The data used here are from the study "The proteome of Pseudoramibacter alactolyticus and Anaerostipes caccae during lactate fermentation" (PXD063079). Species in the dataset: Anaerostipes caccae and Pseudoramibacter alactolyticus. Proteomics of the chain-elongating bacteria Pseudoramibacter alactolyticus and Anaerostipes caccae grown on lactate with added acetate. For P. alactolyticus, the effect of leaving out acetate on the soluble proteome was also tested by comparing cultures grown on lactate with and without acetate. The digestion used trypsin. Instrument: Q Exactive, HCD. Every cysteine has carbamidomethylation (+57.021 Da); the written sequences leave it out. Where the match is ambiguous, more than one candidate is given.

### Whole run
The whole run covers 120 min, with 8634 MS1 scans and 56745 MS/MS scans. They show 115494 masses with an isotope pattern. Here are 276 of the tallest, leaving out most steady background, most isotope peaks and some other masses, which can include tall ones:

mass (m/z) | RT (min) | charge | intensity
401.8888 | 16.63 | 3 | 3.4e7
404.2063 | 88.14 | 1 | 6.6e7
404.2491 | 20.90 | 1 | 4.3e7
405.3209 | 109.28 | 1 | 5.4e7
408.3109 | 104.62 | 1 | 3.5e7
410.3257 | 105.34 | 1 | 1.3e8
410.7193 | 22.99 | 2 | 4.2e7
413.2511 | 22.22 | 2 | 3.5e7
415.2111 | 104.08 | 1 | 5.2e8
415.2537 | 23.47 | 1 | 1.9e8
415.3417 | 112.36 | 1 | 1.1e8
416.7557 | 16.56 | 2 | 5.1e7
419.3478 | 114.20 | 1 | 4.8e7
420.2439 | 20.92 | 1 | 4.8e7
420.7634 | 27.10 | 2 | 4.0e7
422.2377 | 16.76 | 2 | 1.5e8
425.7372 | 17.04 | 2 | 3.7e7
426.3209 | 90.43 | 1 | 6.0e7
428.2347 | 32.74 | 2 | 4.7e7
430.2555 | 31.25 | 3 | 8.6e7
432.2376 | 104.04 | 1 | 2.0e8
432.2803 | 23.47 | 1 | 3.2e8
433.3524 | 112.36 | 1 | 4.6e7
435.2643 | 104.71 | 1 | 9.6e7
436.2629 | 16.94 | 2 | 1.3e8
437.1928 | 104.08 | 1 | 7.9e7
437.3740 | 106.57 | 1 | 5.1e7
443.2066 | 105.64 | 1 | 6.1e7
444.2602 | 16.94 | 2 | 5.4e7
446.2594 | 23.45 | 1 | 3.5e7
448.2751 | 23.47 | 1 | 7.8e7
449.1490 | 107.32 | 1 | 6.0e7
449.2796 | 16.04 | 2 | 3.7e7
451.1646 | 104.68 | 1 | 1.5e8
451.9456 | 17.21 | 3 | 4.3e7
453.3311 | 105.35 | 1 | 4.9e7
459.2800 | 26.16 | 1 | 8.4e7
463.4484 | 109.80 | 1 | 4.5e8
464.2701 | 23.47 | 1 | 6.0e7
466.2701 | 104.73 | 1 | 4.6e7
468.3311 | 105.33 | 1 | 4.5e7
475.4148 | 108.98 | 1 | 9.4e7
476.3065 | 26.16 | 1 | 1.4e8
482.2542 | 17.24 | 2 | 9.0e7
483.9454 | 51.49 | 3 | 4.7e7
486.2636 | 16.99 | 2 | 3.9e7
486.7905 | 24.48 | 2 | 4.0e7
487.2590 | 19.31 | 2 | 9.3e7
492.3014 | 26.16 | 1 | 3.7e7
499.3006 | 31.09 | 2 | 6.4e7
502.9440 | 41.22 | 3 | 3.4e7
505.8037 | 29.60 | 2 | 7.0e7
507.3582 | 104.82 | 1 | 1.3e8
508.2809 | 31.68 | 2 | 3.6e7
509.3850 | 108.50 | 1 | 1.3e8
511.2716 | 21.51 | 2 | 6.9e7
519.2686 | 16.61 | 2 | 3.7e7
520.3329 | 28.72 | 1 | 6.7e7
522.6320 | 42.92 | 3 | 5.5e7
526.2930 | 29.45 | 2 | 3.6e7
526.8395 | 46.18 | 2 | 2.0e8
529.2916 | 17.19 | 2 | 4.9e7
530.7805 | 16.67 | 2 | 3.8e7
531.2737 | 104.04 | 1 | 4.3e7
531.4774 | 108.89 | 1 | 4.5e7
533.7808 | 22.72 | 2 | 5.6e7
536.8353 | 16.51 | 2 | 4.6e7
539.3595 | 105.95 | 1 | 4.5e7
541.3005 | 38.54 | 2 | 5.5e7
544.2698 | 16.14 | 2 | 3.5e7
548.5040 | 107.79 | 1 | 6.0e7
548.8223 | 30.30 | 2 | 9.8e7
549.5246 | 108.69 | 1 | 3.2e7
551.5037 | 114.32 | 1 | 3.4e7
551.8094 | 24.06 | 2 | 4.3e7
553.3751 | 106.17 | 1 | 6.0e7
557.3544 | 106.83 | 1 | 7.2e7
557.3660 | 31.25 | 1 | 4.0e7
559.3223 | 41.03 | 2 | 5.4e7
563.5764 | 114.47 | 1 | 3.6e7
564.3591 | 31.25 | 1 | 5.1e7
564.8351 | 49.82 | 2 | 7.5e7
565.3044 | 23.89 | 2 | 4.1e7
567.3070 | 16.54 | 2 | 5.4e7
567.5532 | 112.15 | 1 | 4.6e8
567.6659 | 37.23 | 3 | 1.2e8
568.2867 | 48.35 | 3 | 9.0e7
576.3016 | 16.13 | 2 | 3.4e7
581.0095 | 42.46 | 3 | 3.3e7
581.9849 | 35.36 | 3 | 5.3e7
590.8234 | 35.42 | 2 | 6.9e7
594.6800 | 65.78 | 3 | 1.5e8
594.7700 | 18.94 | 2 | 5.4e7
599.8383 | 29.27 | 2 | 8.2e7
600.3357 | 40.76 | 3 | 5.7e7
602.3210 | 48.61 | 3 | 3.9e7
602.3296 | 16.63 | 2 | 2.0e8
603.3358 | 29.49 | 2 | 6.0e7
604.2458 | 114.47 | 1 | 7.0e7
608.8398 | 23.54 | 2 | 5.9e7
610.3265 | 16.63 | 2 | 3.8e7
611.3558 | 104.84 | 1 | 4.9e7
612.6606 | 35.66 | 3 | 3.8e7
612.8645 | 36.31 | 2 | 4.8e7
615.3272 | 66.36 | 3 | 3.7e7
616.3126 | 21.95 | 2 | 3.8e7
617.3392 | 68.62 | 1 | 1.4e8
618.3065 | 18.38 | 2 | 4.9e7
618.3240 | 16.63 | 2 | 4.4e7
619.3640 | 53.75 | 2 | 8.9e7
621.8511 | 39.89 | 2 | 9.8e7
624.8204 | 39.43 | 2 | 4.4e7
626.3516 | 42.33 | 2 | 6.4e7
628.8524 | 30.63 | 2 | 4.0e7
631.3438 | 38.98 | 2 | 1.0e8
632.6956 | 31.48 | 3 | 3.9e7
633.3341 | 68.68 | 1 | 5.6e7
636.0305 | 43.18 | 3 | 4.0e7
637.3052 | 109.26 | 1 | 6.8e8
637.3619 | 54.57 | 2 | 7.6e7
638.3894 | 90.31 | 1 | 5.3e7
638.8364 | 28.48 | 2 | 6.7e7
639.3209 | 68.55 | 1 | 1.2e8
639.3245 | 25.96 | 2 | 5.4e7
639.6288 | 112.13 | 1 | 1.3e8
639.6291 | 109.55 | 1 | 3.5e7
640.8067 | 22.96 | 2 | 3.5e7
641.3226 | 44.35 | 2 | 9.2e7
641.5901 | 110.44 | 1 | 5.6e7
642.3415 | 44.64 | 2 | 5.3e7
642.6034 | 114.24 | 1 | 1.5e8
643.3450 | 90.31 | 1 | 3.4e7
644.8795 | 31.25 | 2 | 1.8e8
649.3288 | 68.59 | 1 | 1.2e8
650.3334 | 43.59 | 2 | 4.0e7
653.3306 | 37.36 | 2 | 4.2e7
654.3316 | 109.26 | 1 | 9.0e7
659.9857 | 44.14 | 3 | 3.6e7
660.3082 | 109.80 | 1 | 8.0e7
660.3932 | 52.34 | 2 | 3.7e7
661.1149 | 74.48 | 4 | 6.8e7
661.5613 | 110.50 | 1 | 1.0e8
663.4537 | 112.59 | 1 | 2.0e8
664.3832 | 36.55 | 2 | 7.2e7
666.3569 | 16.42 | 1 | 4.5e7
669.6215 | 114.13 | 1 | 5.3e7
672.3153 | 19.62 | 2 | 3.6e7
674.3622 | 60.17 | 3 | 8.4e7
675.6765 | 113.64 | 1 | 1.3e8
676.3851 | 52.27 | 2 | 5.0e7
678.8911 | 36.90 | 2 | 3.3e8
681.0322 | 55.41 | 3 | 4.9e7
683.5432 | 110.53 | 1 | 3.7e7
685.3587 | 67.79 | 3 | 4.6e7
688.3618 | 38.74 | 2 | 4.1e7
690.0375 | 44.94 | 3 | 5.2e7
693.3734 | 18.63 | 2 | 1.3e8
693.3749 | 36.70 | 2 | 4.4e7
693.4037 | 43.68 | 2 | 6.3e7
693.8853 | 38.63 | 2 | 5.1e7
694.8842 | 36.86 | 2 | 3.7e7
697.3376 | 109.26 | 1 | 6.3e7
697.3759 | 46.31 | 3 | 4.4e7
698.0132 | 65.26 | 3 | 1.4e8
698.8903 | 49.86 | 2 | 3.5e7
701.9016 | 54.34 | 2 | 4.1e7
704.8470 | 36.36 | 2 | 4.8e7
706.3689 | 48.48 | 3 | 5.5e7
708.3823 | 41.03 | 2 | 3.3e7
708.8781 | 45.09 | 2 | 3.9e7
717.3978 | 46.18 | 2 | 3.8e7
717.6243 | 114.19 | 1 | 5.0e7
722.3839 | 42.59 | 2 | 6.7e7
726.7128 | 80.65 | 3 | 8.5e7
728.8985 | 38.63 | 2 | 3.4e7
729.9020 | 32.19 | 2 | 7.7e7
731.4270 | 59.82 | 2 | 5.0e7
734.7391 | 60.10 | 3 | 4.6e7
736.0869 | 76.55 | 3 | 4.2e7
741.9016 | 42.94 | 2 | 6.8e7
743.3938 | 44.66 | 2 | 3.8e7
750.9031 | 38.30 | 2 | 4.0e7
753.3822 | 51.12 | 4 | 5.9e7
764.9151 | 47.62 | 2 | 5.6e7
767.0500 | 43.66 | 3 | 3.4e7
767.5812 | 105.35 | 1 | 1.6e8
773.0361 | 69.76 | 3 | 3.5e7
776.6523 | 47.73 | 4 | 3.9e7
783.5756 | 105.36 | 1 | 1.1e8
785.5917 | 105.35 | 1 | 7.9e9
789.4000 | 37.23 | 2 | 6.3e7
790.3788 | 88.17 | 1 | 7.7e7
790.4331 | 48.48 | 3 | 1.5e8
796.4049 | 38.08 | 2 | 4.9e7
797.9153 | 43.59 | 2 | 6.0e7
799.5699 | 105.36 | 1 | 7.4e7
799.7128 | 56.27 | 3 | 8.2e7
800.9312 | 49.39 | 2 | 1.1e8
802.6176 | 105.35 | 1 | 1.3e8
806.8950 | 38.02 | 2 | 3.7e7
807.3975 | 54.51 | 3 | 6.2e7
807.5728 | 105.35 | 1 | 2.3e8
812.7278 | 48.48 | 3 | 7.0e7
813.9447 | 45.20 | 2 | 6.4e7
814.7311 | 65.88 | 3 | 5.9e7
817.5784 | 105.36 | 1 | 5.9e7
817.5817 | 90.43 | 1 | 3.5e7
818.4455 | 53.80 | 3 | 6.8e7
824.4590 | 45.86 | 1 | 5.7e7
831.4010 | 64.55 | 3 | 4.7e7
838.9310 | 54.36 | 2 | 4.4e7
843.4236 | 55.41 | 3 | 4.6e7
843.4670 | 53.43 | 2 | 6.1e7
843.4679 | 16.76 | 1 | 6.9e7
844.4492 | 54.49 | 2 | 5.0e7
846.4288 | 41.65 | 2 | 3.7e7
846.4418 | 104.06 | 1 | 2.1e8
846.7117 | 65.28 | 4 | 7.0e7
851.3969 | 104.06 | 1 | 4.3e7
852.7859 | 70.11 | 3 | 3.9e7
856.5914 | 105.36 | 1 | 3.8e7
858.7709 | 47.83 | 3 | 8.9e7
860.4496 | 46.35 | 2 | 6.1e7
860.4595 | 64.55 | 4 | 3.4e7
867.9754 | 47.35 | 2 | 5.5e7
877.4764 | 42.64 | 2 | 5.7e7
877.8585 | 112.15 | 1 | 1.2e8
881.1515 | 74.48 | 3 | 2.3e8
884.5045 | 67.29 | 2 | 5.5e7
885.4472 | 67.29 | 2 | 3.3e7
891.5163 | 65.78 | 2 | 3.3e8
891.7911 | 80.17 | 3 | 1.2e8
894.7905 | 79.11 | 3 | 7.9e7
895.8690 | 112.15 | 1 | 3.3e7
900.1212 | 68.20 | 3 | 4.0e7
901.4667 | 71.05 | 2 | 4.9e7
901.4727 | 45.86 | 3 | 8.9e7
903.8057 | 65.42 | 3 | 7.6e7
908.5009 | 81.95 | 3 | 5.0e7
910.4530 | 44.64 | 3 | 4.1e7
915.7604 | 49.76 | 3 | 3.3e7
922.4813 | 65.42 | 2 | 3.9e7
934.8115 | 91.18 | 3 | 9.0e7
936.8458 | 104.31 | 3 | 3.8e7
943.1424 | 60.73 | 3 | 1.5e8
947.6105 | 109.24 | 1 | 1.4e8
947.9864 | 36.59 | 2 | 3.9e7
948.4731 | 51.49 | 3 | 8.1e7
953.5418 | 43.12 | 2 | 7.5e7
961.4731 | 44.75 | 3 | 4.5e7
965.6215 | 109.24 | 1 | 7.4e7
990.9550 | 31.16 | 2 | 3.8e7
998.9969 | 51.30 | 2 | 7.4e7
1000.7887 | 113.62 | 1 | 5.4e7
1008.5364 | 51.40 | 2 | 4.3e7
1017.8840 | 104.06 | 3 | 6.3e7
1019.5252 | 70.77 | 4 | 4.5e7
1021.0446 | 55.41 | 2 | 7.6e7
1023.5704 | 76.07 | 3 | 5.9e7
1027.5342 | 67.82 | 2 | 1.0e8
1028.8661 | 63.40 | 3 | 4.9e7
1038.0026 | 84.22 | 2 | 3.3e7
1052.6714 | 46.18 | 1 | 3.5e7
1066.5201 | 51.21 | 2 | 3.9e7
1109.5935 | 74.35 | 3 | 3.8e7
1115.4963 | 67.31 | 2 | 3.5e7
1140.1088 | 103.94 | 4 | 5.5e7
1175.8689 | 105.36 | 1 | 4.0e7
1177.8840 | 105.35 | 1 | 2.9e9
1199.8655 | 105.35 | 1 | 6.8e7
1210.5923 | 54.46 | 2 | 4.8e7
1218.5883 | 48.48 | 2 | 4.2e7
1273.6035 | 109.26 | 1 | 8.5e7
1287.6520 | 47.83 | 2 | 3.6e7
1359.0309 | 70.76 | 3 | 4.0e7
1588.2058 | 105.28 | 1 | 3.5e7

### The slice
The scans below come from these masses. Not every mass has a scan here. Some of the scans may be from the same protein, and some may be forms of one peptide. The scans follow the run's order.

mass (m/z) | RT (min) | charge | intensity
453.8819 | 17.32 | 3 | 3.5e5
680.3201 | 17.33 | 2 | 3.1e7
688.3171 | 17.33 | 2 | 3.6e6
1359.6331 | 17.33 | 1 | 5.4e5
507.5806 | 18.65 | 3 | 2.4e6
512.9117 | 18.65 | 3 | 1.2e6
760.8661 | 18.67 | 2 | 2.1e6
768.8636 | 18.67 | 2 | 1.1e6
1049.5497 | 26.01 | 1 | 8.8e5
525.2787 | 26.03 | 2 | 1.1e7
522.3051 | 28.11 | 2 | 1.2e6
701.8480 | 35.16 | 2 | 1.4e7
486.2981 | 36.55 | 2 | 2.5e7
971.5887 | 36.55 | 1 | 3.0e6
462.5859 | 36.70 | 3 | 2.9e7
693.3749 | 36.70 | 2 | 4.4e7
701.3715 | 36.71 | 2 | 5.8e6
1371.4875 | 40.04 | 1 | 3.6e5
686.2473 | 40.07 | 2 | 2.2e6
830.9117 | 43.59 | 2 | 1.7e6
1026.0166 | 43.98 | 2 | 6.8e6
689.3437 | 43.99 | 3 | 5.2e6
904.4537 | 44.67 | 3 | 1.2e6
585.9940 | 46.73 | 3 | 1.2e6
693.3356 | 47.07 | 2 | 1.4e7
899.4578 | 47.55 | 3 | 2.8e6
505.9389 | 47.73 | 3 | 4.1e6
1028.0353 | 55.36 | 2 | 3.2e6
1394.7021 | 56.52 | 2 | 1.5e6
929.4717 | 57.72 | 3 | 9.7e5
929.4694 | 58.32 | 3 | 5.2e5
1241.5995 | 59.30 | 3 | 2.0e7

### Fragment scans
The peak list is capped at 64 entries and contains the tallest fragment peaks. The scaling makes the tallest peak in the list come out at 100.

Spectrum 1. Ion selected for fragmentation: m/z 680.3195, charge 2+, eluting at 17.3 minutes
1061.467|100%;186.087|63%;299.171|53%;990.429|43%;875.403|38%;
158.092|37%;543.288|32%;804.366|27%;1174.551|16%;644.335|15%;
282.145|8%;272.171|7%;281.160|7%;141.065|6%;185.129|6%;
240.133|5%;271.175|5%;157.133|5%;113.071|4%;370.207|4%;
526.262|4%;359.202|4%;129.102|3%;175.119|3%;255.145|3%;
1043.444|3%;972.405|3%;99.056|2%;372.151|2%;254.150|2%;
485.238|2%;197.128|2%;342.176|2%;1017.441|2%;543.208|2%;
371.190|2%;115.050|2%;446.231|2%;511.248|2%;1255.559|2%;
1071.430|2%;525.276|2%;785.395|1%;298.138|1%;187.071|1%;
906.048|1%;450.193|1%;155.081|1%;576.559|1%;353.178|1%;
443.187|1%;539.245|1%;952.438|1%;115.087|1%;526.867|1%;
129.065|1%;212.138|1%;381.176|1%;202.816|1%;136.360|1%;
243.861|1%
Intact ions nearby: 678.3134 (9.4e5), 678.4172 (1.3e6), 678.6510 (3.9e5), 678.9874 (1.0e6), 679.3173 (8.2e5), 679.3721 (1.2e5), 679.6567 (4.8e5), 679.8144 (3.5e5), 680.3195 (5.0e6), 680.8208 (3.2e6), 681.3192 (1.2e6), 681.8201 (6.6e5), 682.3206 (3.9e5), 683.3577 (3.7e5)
Putative peptide: NAIADACTPSSPR, probability 99%
Ions assigned: 157.13: AI-CO internal; 158.09: a2; 175.12: y1; 185.13: AI internal; 186.09: b2; 187.07: AD internal; 255.15: y2-NH3; 271.18: a3; 272.17: y2; 281.16: b3-H2O; 282.15: b3-NH3; 299.17: b3; 342.18: y3-NH3; 353.18: b4-NH3; 359.20: y3; 370.21: b4; 371.19: AIAD internal; 446.23: y4; 485.24: b5; 525.28: y5-H2O; 526.26: y5-NH3; 539.25: b6-NH3; 543.29: y5; 644.34: y6; 804.37: y7; 875.40: y8; 990.43: y9; 1061.47: y10; 1071.43: b11-NH3; 1174.55: y11

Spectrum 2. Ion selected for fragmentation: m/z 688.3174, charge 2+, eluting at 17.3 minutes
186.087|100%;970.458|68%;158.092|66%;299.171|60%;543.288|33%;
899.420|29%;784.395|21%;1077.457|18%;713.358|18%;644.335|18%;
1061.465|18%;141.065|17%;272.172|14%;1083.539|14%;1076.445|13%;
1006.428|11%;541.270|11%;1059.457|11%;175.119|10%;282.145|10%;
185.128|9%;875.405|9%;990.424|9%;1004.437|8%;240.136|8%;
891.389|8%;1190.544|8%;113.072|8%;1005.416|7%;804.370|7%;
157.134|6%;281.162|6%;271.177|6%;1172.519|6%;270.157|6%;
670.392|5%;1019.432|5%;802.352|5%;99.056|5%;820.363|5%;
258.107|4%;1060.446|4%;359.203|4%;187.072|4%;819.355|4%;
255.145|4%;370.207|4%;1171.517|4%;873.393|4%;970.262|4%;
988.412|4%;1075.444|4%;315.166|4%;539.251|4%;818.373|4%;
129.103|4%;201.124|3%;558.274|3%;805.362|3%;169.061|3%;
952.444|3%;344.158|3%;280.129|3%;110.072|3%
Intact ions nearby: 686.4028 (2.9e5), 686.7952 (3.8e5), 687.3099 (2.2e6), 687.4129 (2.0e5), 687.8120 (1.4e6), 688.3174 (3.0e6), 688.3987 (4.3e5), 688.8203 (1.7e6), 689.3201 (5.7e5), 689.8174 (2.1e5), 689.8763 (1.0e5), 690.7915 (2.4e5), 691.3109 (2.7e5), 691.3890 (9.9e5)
Putative peptide: no peptide assigned

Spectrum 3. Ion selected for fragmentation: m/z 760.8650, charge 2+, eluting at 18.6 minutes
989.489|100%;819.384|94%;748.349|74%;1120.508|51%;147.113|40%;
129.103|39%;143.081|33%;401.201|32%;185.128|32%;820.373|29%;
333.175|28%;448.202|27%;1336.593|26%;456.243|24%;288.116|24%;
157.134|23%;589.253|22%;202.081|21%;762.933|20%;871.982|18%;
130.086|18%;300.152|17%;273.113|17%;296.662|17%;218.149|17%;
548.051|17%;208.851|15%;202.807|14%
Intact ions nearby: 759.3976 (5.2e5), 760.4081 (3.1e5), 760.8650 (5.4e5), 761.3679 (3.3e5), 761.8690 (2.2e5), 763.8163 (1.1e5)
Putative peptide: IADTMGLAGKDDGEK, probability 99%
Ions assigned: 129.10: y1-H2O; 130.09: y1-NH3; 147.11: y1; 157.13: a2; 185.13: b2; 288.12: ADT internal; 300.15: b3; 333.18: y3; 401.20: b4; 448.20: y4; 748.35: y7; 819.38: y8; 989.49: y10; 1336.59: y13

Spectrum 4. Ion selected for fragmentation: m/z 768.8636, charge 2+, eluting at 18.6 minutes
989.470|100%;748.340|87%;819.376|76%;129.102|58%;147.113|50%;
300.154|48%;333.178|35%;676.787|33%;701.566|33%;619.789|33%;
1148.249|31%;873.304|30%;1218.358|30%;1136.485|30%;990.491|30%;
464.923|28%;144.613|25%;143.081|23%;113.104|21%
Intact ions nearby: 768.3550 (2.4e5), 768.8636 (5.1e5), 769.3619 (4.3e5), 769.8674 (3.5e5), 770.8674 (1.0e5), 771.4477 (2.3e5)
Relative to scan 3, the neutral mass is about 16.00 Da heavier. The peaks in common include scan 3's b3, y1, y3, y7, y8 and y10.
Putative peptide: IADTM(+15.99)GLAGKDDGEK, probability 90%
Ions assigned: 129.10: y1-H2O; 147.11: y1; 300.15: b3; 333.18: y3; 676.79: y13^2; 748.34: y7; 819.38: y8; 989.47: y10

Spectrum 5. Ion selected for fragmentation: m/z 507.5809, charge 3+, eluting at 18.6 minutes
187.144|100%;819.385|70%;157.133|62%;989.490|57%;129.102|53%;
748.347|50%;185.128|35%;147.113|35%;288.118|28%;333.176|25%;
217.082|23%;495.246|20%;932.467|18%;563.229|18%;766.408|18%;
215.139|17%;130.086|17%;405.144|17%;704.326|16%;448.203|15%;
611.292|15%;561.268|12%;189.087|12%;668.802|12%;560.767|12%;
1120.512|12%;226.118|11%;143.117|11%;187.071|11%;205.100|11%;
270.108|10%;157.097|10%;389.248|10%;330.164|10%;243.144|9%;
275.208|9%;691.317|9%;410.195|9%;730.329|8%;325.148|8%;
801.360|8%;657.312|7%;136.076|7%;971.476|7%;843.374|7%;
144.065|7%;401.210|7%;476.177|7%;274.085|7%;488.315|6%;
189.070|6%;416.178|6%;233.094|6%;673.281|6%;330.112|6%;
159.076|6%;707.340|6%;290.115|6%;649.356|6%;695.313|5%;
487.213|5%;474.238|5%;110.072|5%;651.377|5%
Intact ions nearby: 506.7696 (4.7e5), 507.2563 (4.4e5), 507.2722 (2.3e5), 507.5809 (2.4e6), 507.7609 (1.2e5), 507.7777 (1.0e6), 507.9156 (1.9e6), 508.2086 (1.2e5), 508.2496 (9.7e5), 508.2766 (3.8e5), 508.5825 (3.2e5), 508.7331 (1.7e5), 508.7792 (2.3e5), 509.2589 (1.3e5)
The same neutral mass as scan 3, at another charge and at about the same time. Shared peaks include that scan's b2, y1, y3, y4, y7, y8 and y10.
Putative peptide: IADTMGLAGKDDGEK, probability 99%
Ions assigned: 129.10: y1-H2O; 130.09: y1-NH3; 147.11: y1; 157.13: a2; 159.08: AD-CO internal; 185.13: b2; 187.07: AD internal; 189.07: MG internal; 189.09: DT-CO internal; 205.10: TM-CO internal; 217.08: DT internal; 233.09: TM internal; 270.11: ADT-H2O internal; 288.12: ADT internal; 290.12: TMG internal; 333.18: y3; 405.14: DTMG internal; 410.20: y8^2; 416.18: GKDD internal; 448.20: y4; 495.25: y10^2; 560.77: y11^2; 561.27: y11^2+i; 563.23: y5; 611.29: y12^2; 668.80: y13^2; 691.32: y6; 695.31: y14-H2O^2; 704.33: y14^2; 730.33: y7-H2O; 748.35: y7; 819.39: y8; 932.47: y9; 971.48: y10-H2O; 989.49: y10

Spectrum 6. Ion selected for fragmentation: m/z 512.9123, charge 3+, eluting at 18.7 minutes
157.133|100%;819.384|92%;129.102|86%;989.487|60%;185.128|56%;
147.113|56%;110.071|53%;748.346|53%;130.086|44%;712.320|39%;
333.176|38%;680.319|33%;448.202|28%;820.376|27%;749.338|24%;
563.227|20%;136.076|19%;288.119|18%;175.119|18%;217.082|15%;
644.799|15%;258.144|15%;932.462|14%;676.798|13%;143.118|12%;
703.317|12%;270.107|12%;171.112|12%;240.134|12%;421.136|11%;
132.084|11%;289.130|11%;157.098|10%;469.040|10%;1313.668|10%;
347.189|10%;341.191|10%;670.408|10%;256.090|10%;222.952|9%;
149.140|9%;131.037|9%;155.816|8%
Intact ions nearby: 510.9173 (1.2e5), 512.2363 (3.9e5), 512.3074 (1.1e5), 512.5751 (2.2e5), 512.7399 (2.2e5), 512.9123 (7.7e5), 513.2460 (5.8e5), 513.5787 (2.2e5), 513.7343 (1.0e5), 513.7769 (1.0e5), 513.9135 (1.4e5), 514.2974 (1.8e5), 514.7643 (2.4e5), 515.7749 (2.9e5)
Same neutral mass as scan 4, at another charge and at about the same time. Shared peaks include that scan's y1, y3, y7, y8, y10 and y13^2.
Putative peptide: IADTM(+15.99)GLAGKDDGEK, probability 99%
Ions assigned: 129.10: y1-H2O; 130.09: y1-NH3; 143.12: GL-CO internal; 147.11: y1; 157.13: a2; 171.11: GL internal; 185.13: b2; 217.08: DT internal; 258.14: y2-H2O; 270.11: ADT-H2O internal; 288.12: ADT internal; 333.18: y3; 421.14: DTM(+15.99)G internal; 448.20: y4; 563.23: y5; 644.80: y13-CH4SO^2; 676.80: y13^2; 680.32: y14-CH4SO^2; 703.32: y14-H2O^2; 712.32: y14^2; 748.35: y7; 819.38: y8; 932.46: y9; 989.49: y10

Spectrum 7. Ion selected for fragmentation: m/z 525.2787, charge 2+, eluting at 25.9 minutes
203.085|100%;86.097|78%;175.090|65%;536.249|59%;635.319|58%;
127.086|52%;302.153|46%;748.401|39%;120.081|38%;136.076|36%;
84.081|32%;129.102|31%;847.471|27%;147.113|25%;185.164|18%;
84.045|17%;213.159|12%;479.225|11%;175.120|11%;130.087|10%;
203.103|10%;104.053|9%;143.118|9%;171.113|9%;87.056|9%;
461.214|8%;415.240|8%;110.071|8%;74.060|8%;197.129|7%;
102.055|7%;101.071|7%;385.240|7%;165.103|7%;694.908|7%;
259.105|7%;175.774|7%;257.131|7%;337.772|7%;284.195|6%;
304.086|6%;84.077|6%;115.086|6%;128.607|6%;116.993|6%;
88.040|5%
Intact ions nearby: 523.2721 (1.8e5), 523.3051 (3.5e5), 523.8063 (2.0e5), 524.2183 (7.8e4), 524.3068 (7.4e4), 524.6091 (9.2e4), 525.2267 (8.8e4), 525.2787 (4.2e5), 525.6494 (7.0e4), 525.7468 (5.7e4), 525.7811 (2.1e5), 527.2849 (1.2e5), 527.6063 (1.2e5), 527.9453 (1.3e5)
Putative peptide: AMVLVGGGSMK, probability 99%
Ions assigned: 84.08: immonium K-NH3; 86.10: immonium L/I; 104.05: immonium M; 129.10: y1-H2O; 130.09: y1-NH3; 147.11: y1; 175.09: a2; 185.16: VL-CO internal; 203.09: b2; 213.16: VL internal; 259.11: GGGS internal; 302.15: b3; 415.24: b4; 461.21: y5-H2O; 479.23: y5; 536.25: y6; 635.32: y7; 748.40: y8; 847.47: y9

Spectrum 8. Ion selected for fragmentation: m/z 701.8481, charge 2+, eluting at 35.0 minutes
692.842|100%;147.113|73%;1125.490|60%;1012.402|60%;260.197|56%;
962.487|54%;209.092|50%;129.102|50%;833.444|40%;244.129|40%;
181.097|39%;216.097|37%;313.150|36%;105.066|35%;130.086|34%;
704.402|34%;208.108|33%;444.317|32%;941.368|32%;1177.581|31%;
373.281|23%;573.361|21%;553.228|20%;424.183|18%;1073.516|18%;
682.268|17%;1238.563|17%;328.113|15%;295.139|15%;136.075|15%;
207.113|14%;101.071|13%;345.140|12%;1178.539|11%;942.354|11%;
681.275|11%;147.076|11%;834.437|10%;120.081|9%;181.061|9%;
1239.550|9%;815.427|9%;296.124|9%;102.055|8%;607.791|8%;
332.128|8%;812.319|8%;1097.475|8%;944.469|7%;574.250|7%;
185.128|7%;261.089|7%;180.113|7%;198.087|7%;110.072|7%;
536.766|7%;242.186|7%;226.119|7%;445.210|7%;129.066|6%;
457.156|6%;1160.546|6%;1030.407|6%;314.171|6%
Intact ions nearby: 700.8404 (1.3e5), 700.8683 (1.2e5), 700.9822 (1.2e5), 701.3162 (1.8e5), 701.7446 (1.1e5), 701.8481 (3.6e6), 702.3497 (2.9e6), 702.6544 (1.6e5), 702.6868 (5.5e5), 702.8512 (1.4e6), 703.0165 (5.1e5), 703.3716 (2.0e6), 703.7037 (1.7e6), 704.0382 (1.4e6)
Putative peptide: QPSQEEMEALLK, probability 99%
Ions assigned: 101.07: a1; 102.06: immonium E; 129.10: y1-H2O; 130.09: y1-NH3; 147.11: y1; 185.13: AL internal; 198.09: SQ-H2O internal; 208.11: b2-H2O; 209.09: b2-NH3; 216.10: SQ internal; 226.12: b2; 242.19: y2-H2O; 260.20: y2; 261.09: EM internal; 295.14: b3-H2O; 296.12: b3-NH3; 313.15: b3; 314.17: EAL internal; 332.13: MEA internal; 345.14: SQE internal; 373.28: y3; 424.18: b4-NH3; 444.32: y4; 445.21: MEAL internal; 536.77: y9-H2O^2; 553.23: b5-NH3; 573.36: y5; 682.27: b6-NH3; 692.84: parent-H2O^2; 704.40: y6; 812.32: b7-H2O; 815.43: y7-H2O; 833.44: y7; 941.37: b8-H2O; 942.35: b8-NH3; 944.47: y8-H2O; 962.49: y8; 1012.40: b9-H2O; 1030.41: b9; 1073.52: y9-NH3; 1125.49: b10-H2O; 1160.55: y10-NH3; 1177.58: y10; 1238.56: b11-H2O; 1239.55: b11-NH3

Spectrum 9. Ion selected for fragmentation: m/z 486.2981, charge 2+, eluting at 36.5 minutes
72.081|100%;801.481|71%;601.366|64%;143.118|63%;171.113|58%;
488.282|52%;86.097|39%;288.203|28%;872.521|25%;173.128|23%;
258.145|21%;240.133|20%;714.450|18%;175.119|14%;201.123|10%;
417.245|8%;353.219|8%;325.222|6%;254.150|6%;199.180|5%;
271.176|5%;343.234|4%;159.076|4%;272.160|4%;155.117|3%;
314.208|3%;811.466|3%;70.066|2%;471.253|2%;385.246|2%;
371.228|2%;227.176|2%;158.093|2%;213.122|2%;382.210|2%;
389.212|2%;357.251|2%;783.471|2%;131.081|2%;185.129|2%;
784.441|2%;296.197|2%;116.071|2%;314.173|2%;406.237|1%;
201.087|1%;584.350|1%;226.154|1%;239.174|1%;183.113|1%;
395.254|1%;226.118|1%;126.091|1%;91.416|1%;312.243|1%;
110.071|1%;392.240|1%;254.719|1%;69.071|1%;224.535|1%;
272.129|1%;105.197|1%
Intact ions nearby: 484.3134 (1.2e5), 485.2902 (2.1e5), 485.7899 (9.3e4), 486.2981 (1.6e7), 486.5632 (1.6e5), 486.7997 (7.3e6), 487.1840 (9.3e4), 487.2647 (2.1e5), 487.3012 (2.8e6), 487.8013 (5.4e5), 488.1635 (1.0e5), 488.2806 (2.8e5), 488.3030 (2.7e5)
Putative peptide: VASLIAELR, probability 99%
Ions assigned: 72.08: immonium V; 86.10: immonium L/I; 131.08: AS-CO internal; 143.12: a2; 158.09: y1-NH3; 159.08: AS internal; 171.11: b2; 173.13: SL-CO internal; 175.12: y1; 183.11: SL-H2O internal; 185.13: IA internal; 199.18: LI-CO internal; 201.09: AE internal; 201.12: SL internal; 227.18: LI internal; 240.13: b3-H2O; 254.15: ASL-H2O internal; 258.15: b3; 271.18: y2-NH3; 272.16: ASL internal; 288.20: y2; 296.20: SLI-H2O internal; 314.17: IAE internal; 314.21: SLI internal; 343.23: a4; 353.22: b4-H2O; 371.23: b4; 385.25: ASLI internal; 392.24: y7-H2O^2; 417.25: y3; 471.25: y4-NH3; 488.28: y4; 601.37: y5; 714.45: y6; 783.47: y7-H2O; 801.48: y7; 872.52: y8

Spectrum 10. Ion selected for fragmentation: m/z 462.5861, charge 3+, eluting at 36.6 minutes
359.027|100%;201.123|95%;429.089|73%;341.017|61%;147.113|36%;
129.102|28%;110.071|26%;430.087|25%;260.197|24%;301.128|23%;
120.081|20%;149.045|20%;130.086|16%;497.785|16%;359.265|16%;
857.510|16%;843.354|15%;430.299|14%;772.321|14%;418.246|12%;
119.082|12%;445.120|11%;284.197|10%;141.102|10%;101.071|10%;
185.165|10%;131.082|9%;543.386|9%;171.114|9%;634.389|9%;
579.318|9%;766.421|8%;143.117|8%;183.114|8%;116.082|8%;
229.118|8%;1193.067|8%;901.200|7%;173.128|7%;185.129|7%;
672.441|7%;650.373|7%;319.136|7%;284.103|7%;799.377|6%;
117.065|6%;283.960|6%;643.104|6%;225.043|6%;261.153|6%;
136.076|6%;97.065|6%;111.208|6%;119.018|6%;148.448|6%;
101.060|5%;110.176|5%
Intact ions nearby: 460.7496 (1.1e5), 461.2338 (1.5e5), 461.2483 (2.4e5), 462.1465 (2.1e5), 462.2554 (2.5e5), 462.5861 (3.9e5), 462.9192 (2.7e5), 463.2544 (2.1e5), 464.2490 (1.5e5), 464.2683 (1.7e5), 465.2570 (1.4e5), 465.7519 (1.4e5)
Putative peptide: DLYHGEGALAVLK, probability 99%
Ions assigned: 110.07: immonium H; 129.10: y1-H2O; 130.09: y1-NH3; 136.08: immonium Y; 147.11: y1; 201.12: a2; 229.12: b2; 260.20: y2; 284.20: LAV internal; 359.27: y3; 430.30: y4; 497.79: y10^2; 543.39: y5; 579.32: y11^2; 772.32: b7; 857.51: y9

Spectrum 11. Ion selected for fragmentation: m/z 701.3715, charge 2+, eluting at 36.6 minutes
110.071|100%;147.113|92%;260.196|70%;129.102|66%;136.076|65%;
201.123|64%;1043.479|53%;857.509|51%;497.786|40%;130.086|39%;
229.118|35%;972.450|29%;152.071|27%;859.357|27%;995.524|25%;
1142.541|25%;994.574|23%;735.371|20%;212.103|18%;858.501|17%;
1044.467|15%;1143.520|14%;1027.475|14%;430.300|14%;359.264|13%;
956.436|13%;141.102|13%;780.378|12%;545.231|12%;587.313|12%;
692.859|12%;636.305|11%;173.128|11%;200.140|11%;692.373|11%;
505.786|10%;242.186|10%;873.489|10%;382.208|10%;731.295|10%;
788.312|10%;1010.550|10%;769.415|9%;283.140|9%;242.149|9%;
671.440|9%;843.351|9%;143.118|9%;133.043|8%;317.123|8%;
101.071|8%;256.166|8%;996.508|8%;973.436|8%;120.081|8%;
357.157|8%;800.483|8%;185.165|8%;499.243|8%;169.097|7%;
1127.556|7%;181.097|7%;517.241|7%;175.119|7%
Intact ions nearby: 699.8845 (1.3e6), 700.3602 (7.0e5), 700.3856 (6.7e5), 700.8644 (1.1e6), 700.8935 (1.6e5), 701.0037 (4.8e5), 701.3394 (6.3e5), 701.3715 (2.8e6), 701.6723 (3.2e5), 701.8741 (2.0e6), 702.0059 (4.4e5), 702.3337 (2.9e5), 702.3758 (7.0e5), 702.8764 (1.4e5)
Relative to scan 10, this peptide measures about 15.99 Da heavier. The peaks in common include that scan's b2, y1, y2, y3, y4 and y9. Shifted by that mass, divided by the ion's charge: scan 10's b7 to 788.31, y10^2 to 505.79, y11^2 to 587.31.
Putative peptide: DLYH(+15.99)GEGALAVLK, probability 55%
Ions assigned: 110.07: immonium H; 129.10: y1-H2O; 130.09: y1-NH3; 136.08: immonium Y; 147.11: y1; 201.12: a2; 229.12: b2; 242.15: GAL internal; 242.19: y2-H2O; 256.17: ALA internal; 260.20: y2; 317.12: YH(+15.99) internal; 359.26: y3; 430.30: y4; 505.79: y10^2; 517.24: a4; 545.23: b4; 587.31: y11^2; 671.44: y7; 692.37: parent-H2O^2; 692.86: parent-NH3^2; 731.30: b6; 788.31: b7; 800.48: y8; 857.51: y9; 859.36: b8; 972.45: b9; 1010.55: y10; 1043.48: b10; 1142.54: b11

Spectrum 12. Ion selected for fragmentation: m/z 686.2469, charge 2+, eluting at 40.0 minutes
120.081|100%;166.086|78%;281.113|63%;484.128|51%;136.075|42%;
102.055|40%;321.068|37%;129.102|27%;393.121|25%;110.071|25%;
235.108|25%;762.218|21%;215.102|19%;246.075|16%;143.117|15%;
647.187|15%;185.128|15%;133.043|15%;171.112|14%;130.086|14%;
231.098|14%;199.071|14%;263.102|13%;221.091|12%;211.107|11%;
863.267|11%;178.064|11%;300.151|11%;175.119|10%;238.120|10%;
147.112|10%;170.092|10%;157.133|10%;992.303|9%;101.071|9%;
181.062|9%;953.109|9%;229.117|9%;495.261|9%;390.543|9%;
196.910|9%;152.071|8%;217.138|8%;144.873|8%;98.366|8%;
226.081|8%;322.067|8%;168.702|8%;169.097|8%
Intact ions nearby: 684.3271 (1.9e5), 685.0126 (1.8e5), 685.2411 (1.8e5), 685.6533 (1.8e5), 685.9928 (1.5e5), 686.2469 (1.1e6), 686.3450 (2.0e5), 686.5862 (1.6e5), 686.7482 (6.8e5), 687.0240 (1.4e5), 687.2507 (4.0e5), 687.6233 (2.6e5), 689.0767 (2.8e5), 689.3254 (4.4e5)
Putative peptide: CCYYDTEVDF, probability 98%
Ions assigned: 102.06: immonium E; 120.08: immonium F; 133.04: a1; 136.08: immonium Y; 166.09: y1; 211.11: EV-H2O internal; 215.10: VD internal; 229.12: EV internal; 231.10: TE internal; 263.10: y2-H2O; 281.11: y2; 321.07: b2; 484.13: b3; 647.19: b4; 762.22: b5; 863.27: b6; 992.30: b7

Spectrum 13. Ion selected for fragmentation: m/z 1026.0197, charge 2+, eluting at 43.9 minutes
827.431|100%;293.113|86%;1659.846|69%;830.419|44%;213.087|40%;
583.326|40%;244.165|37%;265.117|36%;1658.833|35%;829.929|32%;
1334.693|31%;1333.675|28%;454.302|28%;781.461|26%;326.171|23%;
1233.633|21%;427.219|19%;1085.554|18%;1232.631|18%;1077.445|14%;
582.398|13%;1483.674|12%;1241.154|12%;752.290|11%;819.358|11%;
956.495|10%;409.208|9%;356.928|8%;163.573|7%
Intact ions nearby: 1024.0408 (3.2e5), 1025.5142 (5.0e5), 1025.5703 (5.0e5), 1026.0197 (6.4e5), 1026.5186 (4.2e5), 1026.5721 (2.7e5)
Putative peptide: YEVPDITFEDMQKPLPK picked at isotope +1, probability 99%
Ions assigned: 244.17: y2; 265.12: a2; 293.11: b2; 326.17: EVP internal; 427.22: PDIT internal; 454.30: y4; 582.40: y5; 829.93: y14^2; 1085.55: y9; 1232.63: y10; 1233.63: y10+i; 1333.68: y11; 1658.83: y14; 1659.85: y14+i

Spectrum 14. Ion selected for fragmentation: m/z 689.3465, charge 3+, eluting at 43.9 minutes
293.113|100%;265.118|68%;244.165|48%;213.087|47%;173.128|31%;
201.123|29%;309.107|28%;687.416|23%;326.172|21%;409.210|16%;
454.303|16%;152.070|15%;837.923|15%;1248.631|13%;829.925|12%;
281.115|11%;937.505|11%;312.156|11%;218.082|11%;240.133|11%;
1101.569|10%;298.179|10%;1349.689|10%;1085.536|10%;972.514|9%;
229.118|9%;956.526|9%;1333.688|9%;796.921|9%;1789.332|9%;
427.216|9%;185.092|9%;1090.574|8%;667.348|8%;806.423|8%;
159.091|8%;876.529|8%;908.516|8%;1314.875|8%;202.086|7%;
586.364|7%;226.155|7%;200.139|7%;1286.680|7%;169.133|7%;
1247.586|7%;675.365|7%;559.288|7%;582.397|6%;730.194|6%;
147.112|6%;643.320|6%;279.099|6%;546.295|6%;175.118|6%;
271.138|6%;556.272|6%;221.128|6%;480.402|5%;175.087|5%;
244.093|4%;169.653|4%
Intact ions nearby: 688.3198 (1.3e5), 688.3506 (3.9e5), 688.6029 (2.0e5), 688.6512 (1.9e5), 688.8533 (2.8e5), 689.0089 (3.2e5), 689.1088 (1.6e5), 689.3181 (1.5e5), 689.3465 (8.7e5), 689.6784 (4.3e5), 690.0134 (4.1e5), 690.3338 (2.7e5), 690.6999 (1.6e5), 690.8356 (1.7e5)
Putative peptide: YEVPDITFEDM(+15.99)QKPLPK, probability 99%
Ions assigned: 147.11: y1; 226.16: y2-H2O; 244.17: y2; 265.12: a2; 293.11: b2; 312.16: VPD internal; 326.17: EVP internal; 427.22: PDIT internal; 454.30: y4; 582.40: y5; 837.92: y14^2; 908.52: y8-CH4SO; 972.51: y8; 1101.57: y9; 1248.63: y10; 1349.69: y11

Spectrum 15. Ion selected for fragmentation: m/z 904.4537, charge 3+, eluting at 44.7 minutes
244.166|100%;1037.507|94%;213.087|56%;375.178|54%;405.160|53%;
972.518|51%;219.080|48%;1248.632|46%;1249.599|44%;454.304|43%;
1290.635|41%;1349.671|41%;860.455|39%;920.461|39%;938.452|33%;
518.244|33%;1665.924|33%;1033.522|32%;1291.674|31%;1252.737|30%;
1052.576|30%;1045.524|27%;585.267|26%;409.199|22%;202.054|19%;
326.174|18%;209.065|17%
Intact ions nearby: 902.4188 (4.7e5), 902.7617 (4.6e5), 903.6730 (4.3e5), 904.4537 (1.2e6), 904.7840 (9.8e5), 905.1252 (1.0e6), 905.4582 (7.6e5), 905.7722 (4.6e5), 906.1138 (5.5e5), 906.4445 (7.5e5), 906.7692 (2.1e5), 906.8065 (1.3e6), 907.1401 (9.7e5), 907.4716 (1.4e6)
Relative to scan 14, the neutral mass is about 645.32 Da heavier. Shared peaks include that scan's y2, y4, y8, y10 and y11. Moved by the same mass: that scan's b2 to 938.45 (b7 here).
Putative peptide: AM(+15.99)WIKYEVPDITFEDM(+15.99)QKPLPK, probability 99%
Ions assigned: 213.09: PD internal; 219.08: b2; 244.17: y2; 326.17: EVP internal; 405.16: b3; 454.30: y4; 518.24: b4; 938.45: b7; 972.52: y8; 1033.52: y17^2; 1037.51: b8; 1248.63: y10; 1249.60: b10; 1349.67: y11

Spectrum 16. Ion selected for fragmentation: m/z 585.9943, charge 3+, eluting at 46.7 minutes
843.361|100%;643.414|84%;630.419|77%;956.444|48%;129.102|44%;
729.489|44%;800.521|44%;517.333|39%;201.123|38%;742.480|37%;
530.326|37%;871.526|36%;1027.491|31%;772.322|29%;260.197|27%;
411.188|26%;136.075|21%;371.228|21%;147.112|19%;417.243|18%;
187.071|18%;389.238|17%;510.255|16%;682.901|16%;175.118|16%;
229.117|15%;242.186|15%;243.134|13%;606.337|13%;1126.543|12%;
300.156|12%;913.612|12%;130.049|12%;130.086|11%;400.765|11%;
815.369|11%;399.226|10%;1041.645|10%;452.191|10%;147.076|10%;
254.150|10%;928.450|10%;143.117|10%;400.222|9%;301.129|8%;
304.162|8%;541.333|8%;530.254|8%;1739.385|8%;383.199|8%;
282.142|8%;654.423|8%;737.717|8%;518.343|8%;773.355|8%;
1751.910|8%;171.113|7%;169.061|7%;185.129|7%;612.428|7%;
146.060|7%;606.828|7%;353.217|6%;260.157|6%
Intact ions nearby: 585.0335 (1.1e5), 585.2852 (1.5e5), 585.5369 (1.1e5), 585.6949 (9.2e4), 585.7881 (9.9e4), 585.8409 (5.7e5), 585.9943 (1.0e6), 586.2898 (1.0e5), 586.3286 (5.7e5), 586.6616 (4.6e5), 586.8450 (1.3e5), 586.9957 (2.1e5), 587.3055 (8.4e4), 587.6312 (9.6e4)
Relative to scan 10, the neutral mass is about 370.22 Da heavier. The peaks in common include that scan's b2, b7, y1 and y2. Moved by the same mass, divided by the ion's charge: scan 10's y3 to 729.49 (y6 here), y4 to 800.52 (y7 here), y5 to 913.61 (y8 here), y10^2 to 682.90 (y13^2 here).
Putative peptide: DLYHGEGALAVLKELK, probability 99%
Ions assigned: 129.10: y1-H2O; 130.09: y1-NH3; 136.08: immonium Y; 143.12: AV-CO internal; 147.11: y1; 169.06: GE-H2O internal; 171.11: AV internal; 185.13: AL internal; 187.07: GE internal; 201.12: a2; 229.12: b2; 242.19: y2-H2O; 243.13: EL internal; 260.20: y2; 301.13: YH internal; 371.23: y3-H2O; 389.24: y3; 400.77: y7^2; 517.33: y4; 630.42: y5; 682.90: y13^2; 729.49: y6; 772.32: b7; 800.52: y7; 815.37: a8; 843.36: b8; 913.61: y8; 928.45: a9; 956.44: b9; 1027.49: b10; 1126.54: b11

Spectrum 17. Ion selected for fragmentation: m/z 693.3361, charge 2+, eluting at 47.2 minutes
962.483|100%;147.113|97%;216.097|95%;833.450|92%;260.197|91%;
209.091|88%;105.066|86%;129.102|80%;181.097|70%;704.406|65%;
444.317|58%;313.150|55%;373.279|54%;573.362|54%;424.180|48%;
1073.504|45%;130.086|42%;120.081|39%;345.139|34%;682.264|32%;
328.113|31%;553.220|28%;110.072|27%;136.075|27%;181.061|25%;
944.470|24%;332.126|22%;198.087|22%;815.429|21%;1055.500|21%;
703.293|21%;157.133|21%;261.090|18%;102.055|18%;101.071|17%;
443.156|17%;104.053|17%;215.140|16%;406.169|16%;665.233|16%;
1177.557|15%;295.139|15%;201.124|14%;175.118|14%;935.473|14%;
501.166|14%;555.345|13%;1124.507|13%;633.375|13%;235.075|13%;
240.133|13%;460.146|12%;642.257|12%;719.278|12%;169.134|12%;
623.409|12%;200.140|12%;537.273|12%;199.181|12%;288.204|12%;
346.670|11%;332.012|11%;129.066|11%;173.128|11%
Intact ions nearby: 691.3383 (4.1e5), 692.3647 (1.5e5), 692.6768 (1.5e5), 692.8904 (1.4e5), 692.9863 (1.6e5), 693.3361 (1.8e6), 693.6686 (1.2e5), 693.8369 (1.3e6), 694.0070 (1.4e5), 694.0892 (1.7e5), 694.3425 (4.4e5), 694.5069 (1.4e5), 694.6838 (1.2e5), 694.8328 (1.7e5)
Relative to scan 8, this peptide measures about 17.02 Da lighter. Recurring here: that scan's y2, y3, y4, y5, y6, y7, y8 and y10. Moved by the same mass: scan 8's b2 to 209.09.
Putative peptide: (-17.03)-QPSQEEMEALLK, probability 99%
Ions assigned: 101.07: immonium Q; 102.06: immonium E; 104.05: immonium M; 129.10: y1-H2O; 130.09: y1-NH3; 147.11: y1; 181.10: a2; 198.09: SQ-H2O internal; 209.09: b2; 216.10: SQ internal; 260.20: y2; 261.09: EM internal; 295.14: PSQ-H2O internal; 313.15: PSQ internal; 332.13: MEA internal; 345.14: SQE internal; 373.28: y3; 406.17: b4-H2O; 424.18: b4; 444.32: y4; 553.22: b5; 555.35: y5-H2O; 573.36: y5; 665.23: b6-NH3; 682.26: b6; 704.41: y6; 815.43: y7-H2O; 833.45: y7; 944.47: y8-H2O; 962.48: y8; 1073.50: y9-NH3; 1177.56: y10

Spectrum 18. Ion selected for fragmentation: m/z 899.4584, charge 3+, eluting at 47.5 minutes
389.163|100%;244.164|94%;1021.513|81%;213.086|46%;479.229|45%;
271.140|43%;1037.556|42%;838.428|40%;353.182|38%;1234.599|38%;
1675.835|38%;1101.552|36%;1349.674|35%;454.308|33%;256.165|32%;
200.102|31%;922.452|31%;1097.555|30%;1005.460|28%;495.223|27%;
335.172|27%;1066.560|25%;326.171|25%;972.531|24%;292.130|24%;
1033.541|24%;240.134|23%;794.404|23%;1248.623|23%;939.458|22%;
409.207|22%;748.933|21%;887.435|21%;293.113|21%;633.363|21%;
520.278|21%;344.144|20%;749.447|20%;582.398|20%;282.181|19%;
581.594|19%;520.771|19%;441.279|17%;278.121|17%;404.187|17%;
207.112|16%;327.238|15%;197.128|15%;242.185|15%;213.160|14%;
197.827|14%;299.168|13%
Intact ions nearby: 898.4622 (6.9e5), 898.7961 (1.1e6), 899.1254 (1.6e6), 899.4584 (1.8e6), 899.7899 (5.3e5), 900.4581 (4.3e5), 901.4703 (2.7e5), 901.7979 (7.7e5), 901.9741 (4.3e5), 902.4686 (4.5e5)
Putative peptide: AMWIKYEVPDITFEDM(+15.99)QKPLPK picked at isotope +1, probability 99%
Ions assigned: 244.16: y2; 326.17: EVP internal; 389.16: b3; 454.31: y4; 520.28: KYEV internal; 582.40: y5; 922.45: b7; 972.53: y8; 1021.51: b8; 1037.56: y9-CH4SO; 1097.56: y18^2; 1101.55: y9; 1248.62: y10; 1349.67: y11

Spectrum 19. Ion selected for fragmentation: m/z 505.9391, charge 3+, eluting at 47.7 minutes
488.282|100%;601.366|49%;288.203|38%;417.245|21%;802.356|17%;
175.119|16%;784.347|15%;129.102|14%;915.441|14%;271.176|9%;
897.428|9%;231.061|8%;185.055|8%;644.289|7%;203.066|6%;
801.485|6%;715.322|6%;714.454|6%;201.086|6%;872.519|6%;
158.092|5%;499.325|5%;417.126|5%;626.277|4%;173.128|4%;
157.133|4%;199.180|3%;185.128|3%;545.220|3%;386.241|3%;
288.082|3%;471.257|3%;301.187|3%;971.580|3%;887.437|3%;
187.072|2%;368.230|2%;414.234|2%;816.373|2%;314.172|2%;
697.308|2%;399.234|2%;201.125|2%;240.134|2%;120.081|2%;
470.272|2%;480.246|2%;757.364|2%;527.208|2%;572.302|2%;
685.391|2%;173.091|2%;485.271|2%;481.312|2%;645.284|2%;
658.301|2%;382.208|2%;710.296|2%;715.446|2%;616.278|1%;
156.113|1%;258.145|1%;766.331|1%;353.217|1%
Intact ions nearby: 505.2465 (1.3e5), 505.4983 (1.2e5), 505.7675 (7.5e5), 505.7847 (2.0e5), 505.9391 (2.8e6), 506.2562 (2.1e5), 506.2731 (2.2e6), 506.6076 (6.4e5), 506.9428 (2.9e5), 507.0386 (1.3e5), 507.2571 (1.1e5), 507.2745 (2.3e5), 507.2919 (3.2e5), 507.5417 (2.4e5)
Relative to scan 9, the neutral mass is about 544.21 Da heavier. Shared peaks include that scan's y1, y2, y3, y4, y5, y6, y7 and y8. Moved by the same mass: that scan's b2 to 715.32 (b7 here), b3 to 802.36 (b8 here), b4 to 915.44 (b9 here).
Putative peptide: DDGEKVASLIAELR, probability 99%
Ions assigned: 157.13: IA-CO internal; 158.09: y1-NH3; 173.09: AE-CO internal; 173.13: SL-CO internal; 175.12: y1; 185.13: IA internal; 187.07: GE internal; 201.09: AE internal; 201.13: SL internal; 203.07: a2; 231.06: b2; 240.13: EK-H2O internal; 258.15: EK internal; 271.18: y2-NH3; 288.08: b3; 288.20: y2; 301.19: y5^2; 314.17: IAE internal; 386.24: KVAS internal; 399.23: y3-H2O; 414.23: GEKV internal; 417.13: b4; 417.25: y3; 470.27: y4-H2O; 471.26: y4-NH3; 488.28: y4; 527.21: b5-H2O; 545.22: b5; 601.37: y5; 626.28: b6-H2O; 644.29: b6; 697.31: b7-H2O; 714.45: y6; 715.32: b7; 784.35: b8-H2O; 801.49: y7; 802.36: b8; 872.52: y8; 897.43: b9-H2O; 915.44: b9; 971.58: y9

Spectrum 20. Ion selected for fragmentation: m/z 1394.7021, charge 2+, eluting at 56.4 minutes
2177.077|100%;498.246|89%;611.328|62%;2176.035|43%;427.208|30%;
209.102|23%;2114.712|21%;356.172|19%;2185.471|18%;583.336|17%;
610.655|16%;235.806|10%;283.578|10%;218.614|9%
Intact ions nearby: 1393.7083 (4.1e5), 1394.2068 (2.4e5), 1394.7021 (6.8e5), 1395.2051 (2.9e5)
Putative peptide: AHFAAIPSTSGTATEVTAFSIITDYSK picked at isotope +2, probability 60%
Ions assigned: 209.10: b2; 356.17: b3; 427.21: b4; 498.25: b5; 583.34: a6; 611.33: b6; 2176.04: y21

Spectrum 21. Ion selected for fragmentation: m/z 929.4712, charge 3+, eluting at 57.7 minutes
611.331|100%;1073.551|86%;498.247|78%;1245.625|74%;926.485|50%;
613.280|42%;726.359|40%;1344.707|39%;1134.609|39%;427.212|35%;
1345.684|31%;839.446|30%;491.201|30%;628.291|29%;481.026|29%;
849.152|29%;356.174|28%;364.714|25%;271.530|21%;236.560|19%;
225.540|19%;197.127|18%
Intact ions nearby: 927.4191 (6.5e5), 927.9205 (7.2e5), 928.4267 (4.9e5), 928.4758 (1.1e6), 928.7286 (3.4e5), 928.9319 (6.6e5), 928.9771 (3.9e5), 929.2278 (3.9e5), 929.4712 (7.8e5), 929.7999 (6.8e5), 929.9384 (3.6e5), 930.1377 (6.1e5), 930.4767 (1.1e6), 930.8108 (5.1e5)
Putative peptide: AHFAAIPSTSGTATEVTAFSIITDYSK, probability 90%
Ions assigned: 356.17: b3; 427.21: b4; 498.25: b5; 611.33: b6; 613.28: y5; 726.36: y6; 839.45: y7; 926.49: y8; 1073.55: y9; 1245.63: y11; 1344.71: y12

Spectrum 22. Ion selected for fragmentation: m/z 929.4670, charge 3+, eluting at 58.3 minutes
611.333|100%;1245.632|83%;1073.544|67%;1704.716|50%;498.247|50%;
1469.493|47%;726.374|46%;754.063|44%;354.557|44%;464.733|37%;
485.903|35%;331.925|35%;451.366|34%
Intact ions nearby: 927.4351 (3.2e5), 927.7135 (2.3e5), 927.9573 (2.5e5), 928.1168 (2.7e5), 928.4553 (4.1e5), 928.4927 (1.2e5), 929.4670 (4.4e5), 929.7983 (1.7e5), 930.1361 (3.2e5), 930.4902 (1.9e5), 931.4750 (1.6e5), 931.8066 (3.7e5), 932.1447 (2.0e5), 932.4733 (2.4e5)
Same precursor as scan 21. Shared peaks include that scan's b5, b6, y6, y9 and y11.
Putative peptide: AHFAAIPSTSGTATEVTAFSIITDYSK, probability 60%
Ions assigned: 498.25: b5; 611.33: b6; 726.37: y6; 1073.54: y9; 1245.63: y11

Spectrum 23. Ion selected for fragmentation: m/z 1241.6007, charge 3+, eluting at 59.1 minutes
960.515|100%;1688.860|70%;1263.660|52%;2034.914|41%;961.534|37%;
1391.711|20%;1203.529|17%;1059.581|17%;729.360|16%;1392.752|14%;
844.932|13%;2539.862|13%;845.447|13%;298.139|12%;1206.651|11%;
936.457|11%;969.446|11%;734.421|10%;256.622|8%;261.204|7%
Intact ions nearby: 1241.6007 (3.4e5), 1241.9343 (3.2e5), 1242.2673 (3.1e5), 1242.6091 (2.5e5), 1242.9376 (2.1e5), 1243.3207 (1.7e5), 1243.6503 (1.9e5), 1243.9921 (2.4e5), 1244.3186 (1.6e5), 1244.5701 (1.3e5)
Putative peptide: AM(+15.99)SDALNIPHGIGTYGADAYPAEQGFVPEAVFLER, probability 60%
Ions assigned: 298.14: PAE internal; 734.42: y6; 844.93: y15^2; 845.45: y7-H2O; 960.52: y8; 1059.58: y9; 1206.65: y10; 1263.66: y11; 1391.71: y12; 1688.86: y15; 2034.91: b20

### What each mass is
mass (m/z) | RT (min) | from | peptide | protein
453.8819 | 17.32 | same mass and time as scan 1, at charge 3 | NAIADACTPSSPR | Alcohol dehydrogenase, iron-dependent (E6MJ68)
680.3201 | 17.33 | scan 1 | NAIADACTPSSPR | Alcohol dehydrogenase, iron-dependent (E6MJ68)
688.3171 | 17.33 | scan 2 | not assigned | -
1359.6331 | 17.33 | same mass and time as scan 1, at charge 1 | NAIADACTPSSPR | Alcohol dehydrogenase, iron-dependent (E6MJ68)
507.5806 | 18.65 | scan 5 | IADTMGLAGKDDGEK | Alcohol dehydrogenase, iron-dependent (E6MJ68)
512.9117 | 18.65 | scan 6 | IADTM(+15.99)GLAGKDDGEK | Alcohol dehydrogenase, iron-dependent (E6MJ68)
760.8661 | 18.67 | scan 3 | IADTMGLAGKDDGEK | Alcohol dehydrogenase, iron-dependent (E6MJ68)
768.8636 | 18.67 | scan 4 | IADTM(+15.99)GLAGKDDGEK | Alcohol dehydrogenase, iron-dependent (E6MJ68)
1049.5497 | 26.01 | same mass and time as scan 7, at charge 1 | AMVLVGGGSMK | Alcohol dehydrogenase, iron-dependent (E6MJ68)
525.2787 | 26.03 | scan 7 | AMVLVGGGSMK | Alcohol dehydrogenase, iron-dependent (E6MJ68)
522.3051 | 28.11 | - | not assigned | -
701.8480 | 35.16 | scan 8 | QPSQEEMEALLK | Alcohol dehydrogenase, iron-dependent (E6MJ68)
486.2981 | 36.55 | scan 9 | VASLIAELR | Alcohol dehydrogenase, iron-dependent (E6MJ68)
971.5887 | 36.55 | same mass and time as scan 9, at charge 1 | VASLIAELR | Alcohol dehydrogenase, iron-dependent (E6MJ68)
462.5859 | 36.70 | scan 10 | DLYHGEGALAVLK | Alcohol dehydrogenase, iron-dependent (E6MJ68)
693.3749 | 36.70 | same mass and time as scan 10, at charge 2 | DLYHGEGALAVLK | Alcohol dehydrogenase, iron-dependent (E6MJ68)
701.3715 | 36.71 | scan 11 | DLYH(+15.99)GEGALAVLK (uncertain) | Alcohol dehydrogenase, iron-dependent (E6MJ68), if the peptide is right
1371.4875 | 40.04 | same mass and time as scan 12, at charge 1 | CCYYDTEVDF | Alcohol dehydrogenase, iron-dependent (E6MJ68)
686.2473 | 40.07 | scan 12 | CCYYDTEVDF | Alcohol dehydrogenase, iron-dependent (E6MJ68)
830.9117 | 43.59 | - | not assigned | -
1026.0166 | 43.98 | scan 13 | YEVPDITFEDMQKPLPK picked at isotope +1 | Alcohol dehydrogenase, iron-dependent (E6MJ68)
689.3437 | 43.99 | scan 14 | YEVPDITFEDM(+15.99)QKPLPK | Alcohol dehydrogenase, iron-dependent (E6MJ68)
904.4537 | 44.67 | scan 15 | AM(+15.99)WIKYEVPDITFEDM(+15.99)QKPLPK | Alcohol dehydrogenase, iron-dependent (E6MJ68)
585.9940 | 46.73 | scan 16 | DLYHGEGALAVLKELK | Alcohol dehydrogenase, iron-dependent (E6MJ68)
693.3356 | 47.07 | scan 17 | (-17.03)-QPSQEEMEALLK | Alcohol dehydrogenase, iron-dependent (E6MJ68)
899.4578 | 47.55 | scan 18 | AMWIKYEVPDITFEDM(+15.99)QKPLPK picked at isotope +1 | Alcohol dehydrogenase, iron-dependent (E6MJ68)
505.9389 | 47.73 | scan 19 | DDGEKVASLIAELR | Alcohol dehydrogenase, iron-dependent (E6MJ68)
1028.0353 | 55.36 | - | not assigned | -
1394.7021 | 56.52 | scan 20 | AHFAAIPSTSGTATEVTAFSIITDYSK picked at isotope +2 (uncertain) | Alcohol dehydrogenase, iron-dependent (E6MJ68), if the peptide is right
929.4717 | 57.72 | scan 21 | AHFAAIPSTSGTATEVTAFSIITDYSK | Alcohol dehydrogenase, iron-dependent (E6MJ68)
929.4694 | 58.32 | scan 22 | AHFAAIPSTSGTATEVTAFSIITDYSK (uncertain) | Alcohol dehydrogenase, iron-dependent (E6MJ68), if the peptide is right
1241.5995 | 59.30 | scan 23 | AM(+15.99)SDALNIPHGIGTYGADAYPAEQGFVPEAVFLER (uncertain) | Alcohol dehydrogenase, iron-dependent (E6MJ68), if the peptide is right

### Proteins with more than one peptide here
- Scans 1, 3, 4, 5, 6, 7, 8, 9, 10, 12, 13, 14, 15, 16, 17, 18, 19 and 21: 12 peptides of Alcohol dehydrogenase, iron-dependent (HMP0721_2053, E6MJ68). These scans cover residues 19-34, 38-48, 111-132, 137-163, 314-337 and 379-413 of its 413 residues. Scans 11, 20, 22 and 23 may belong here too.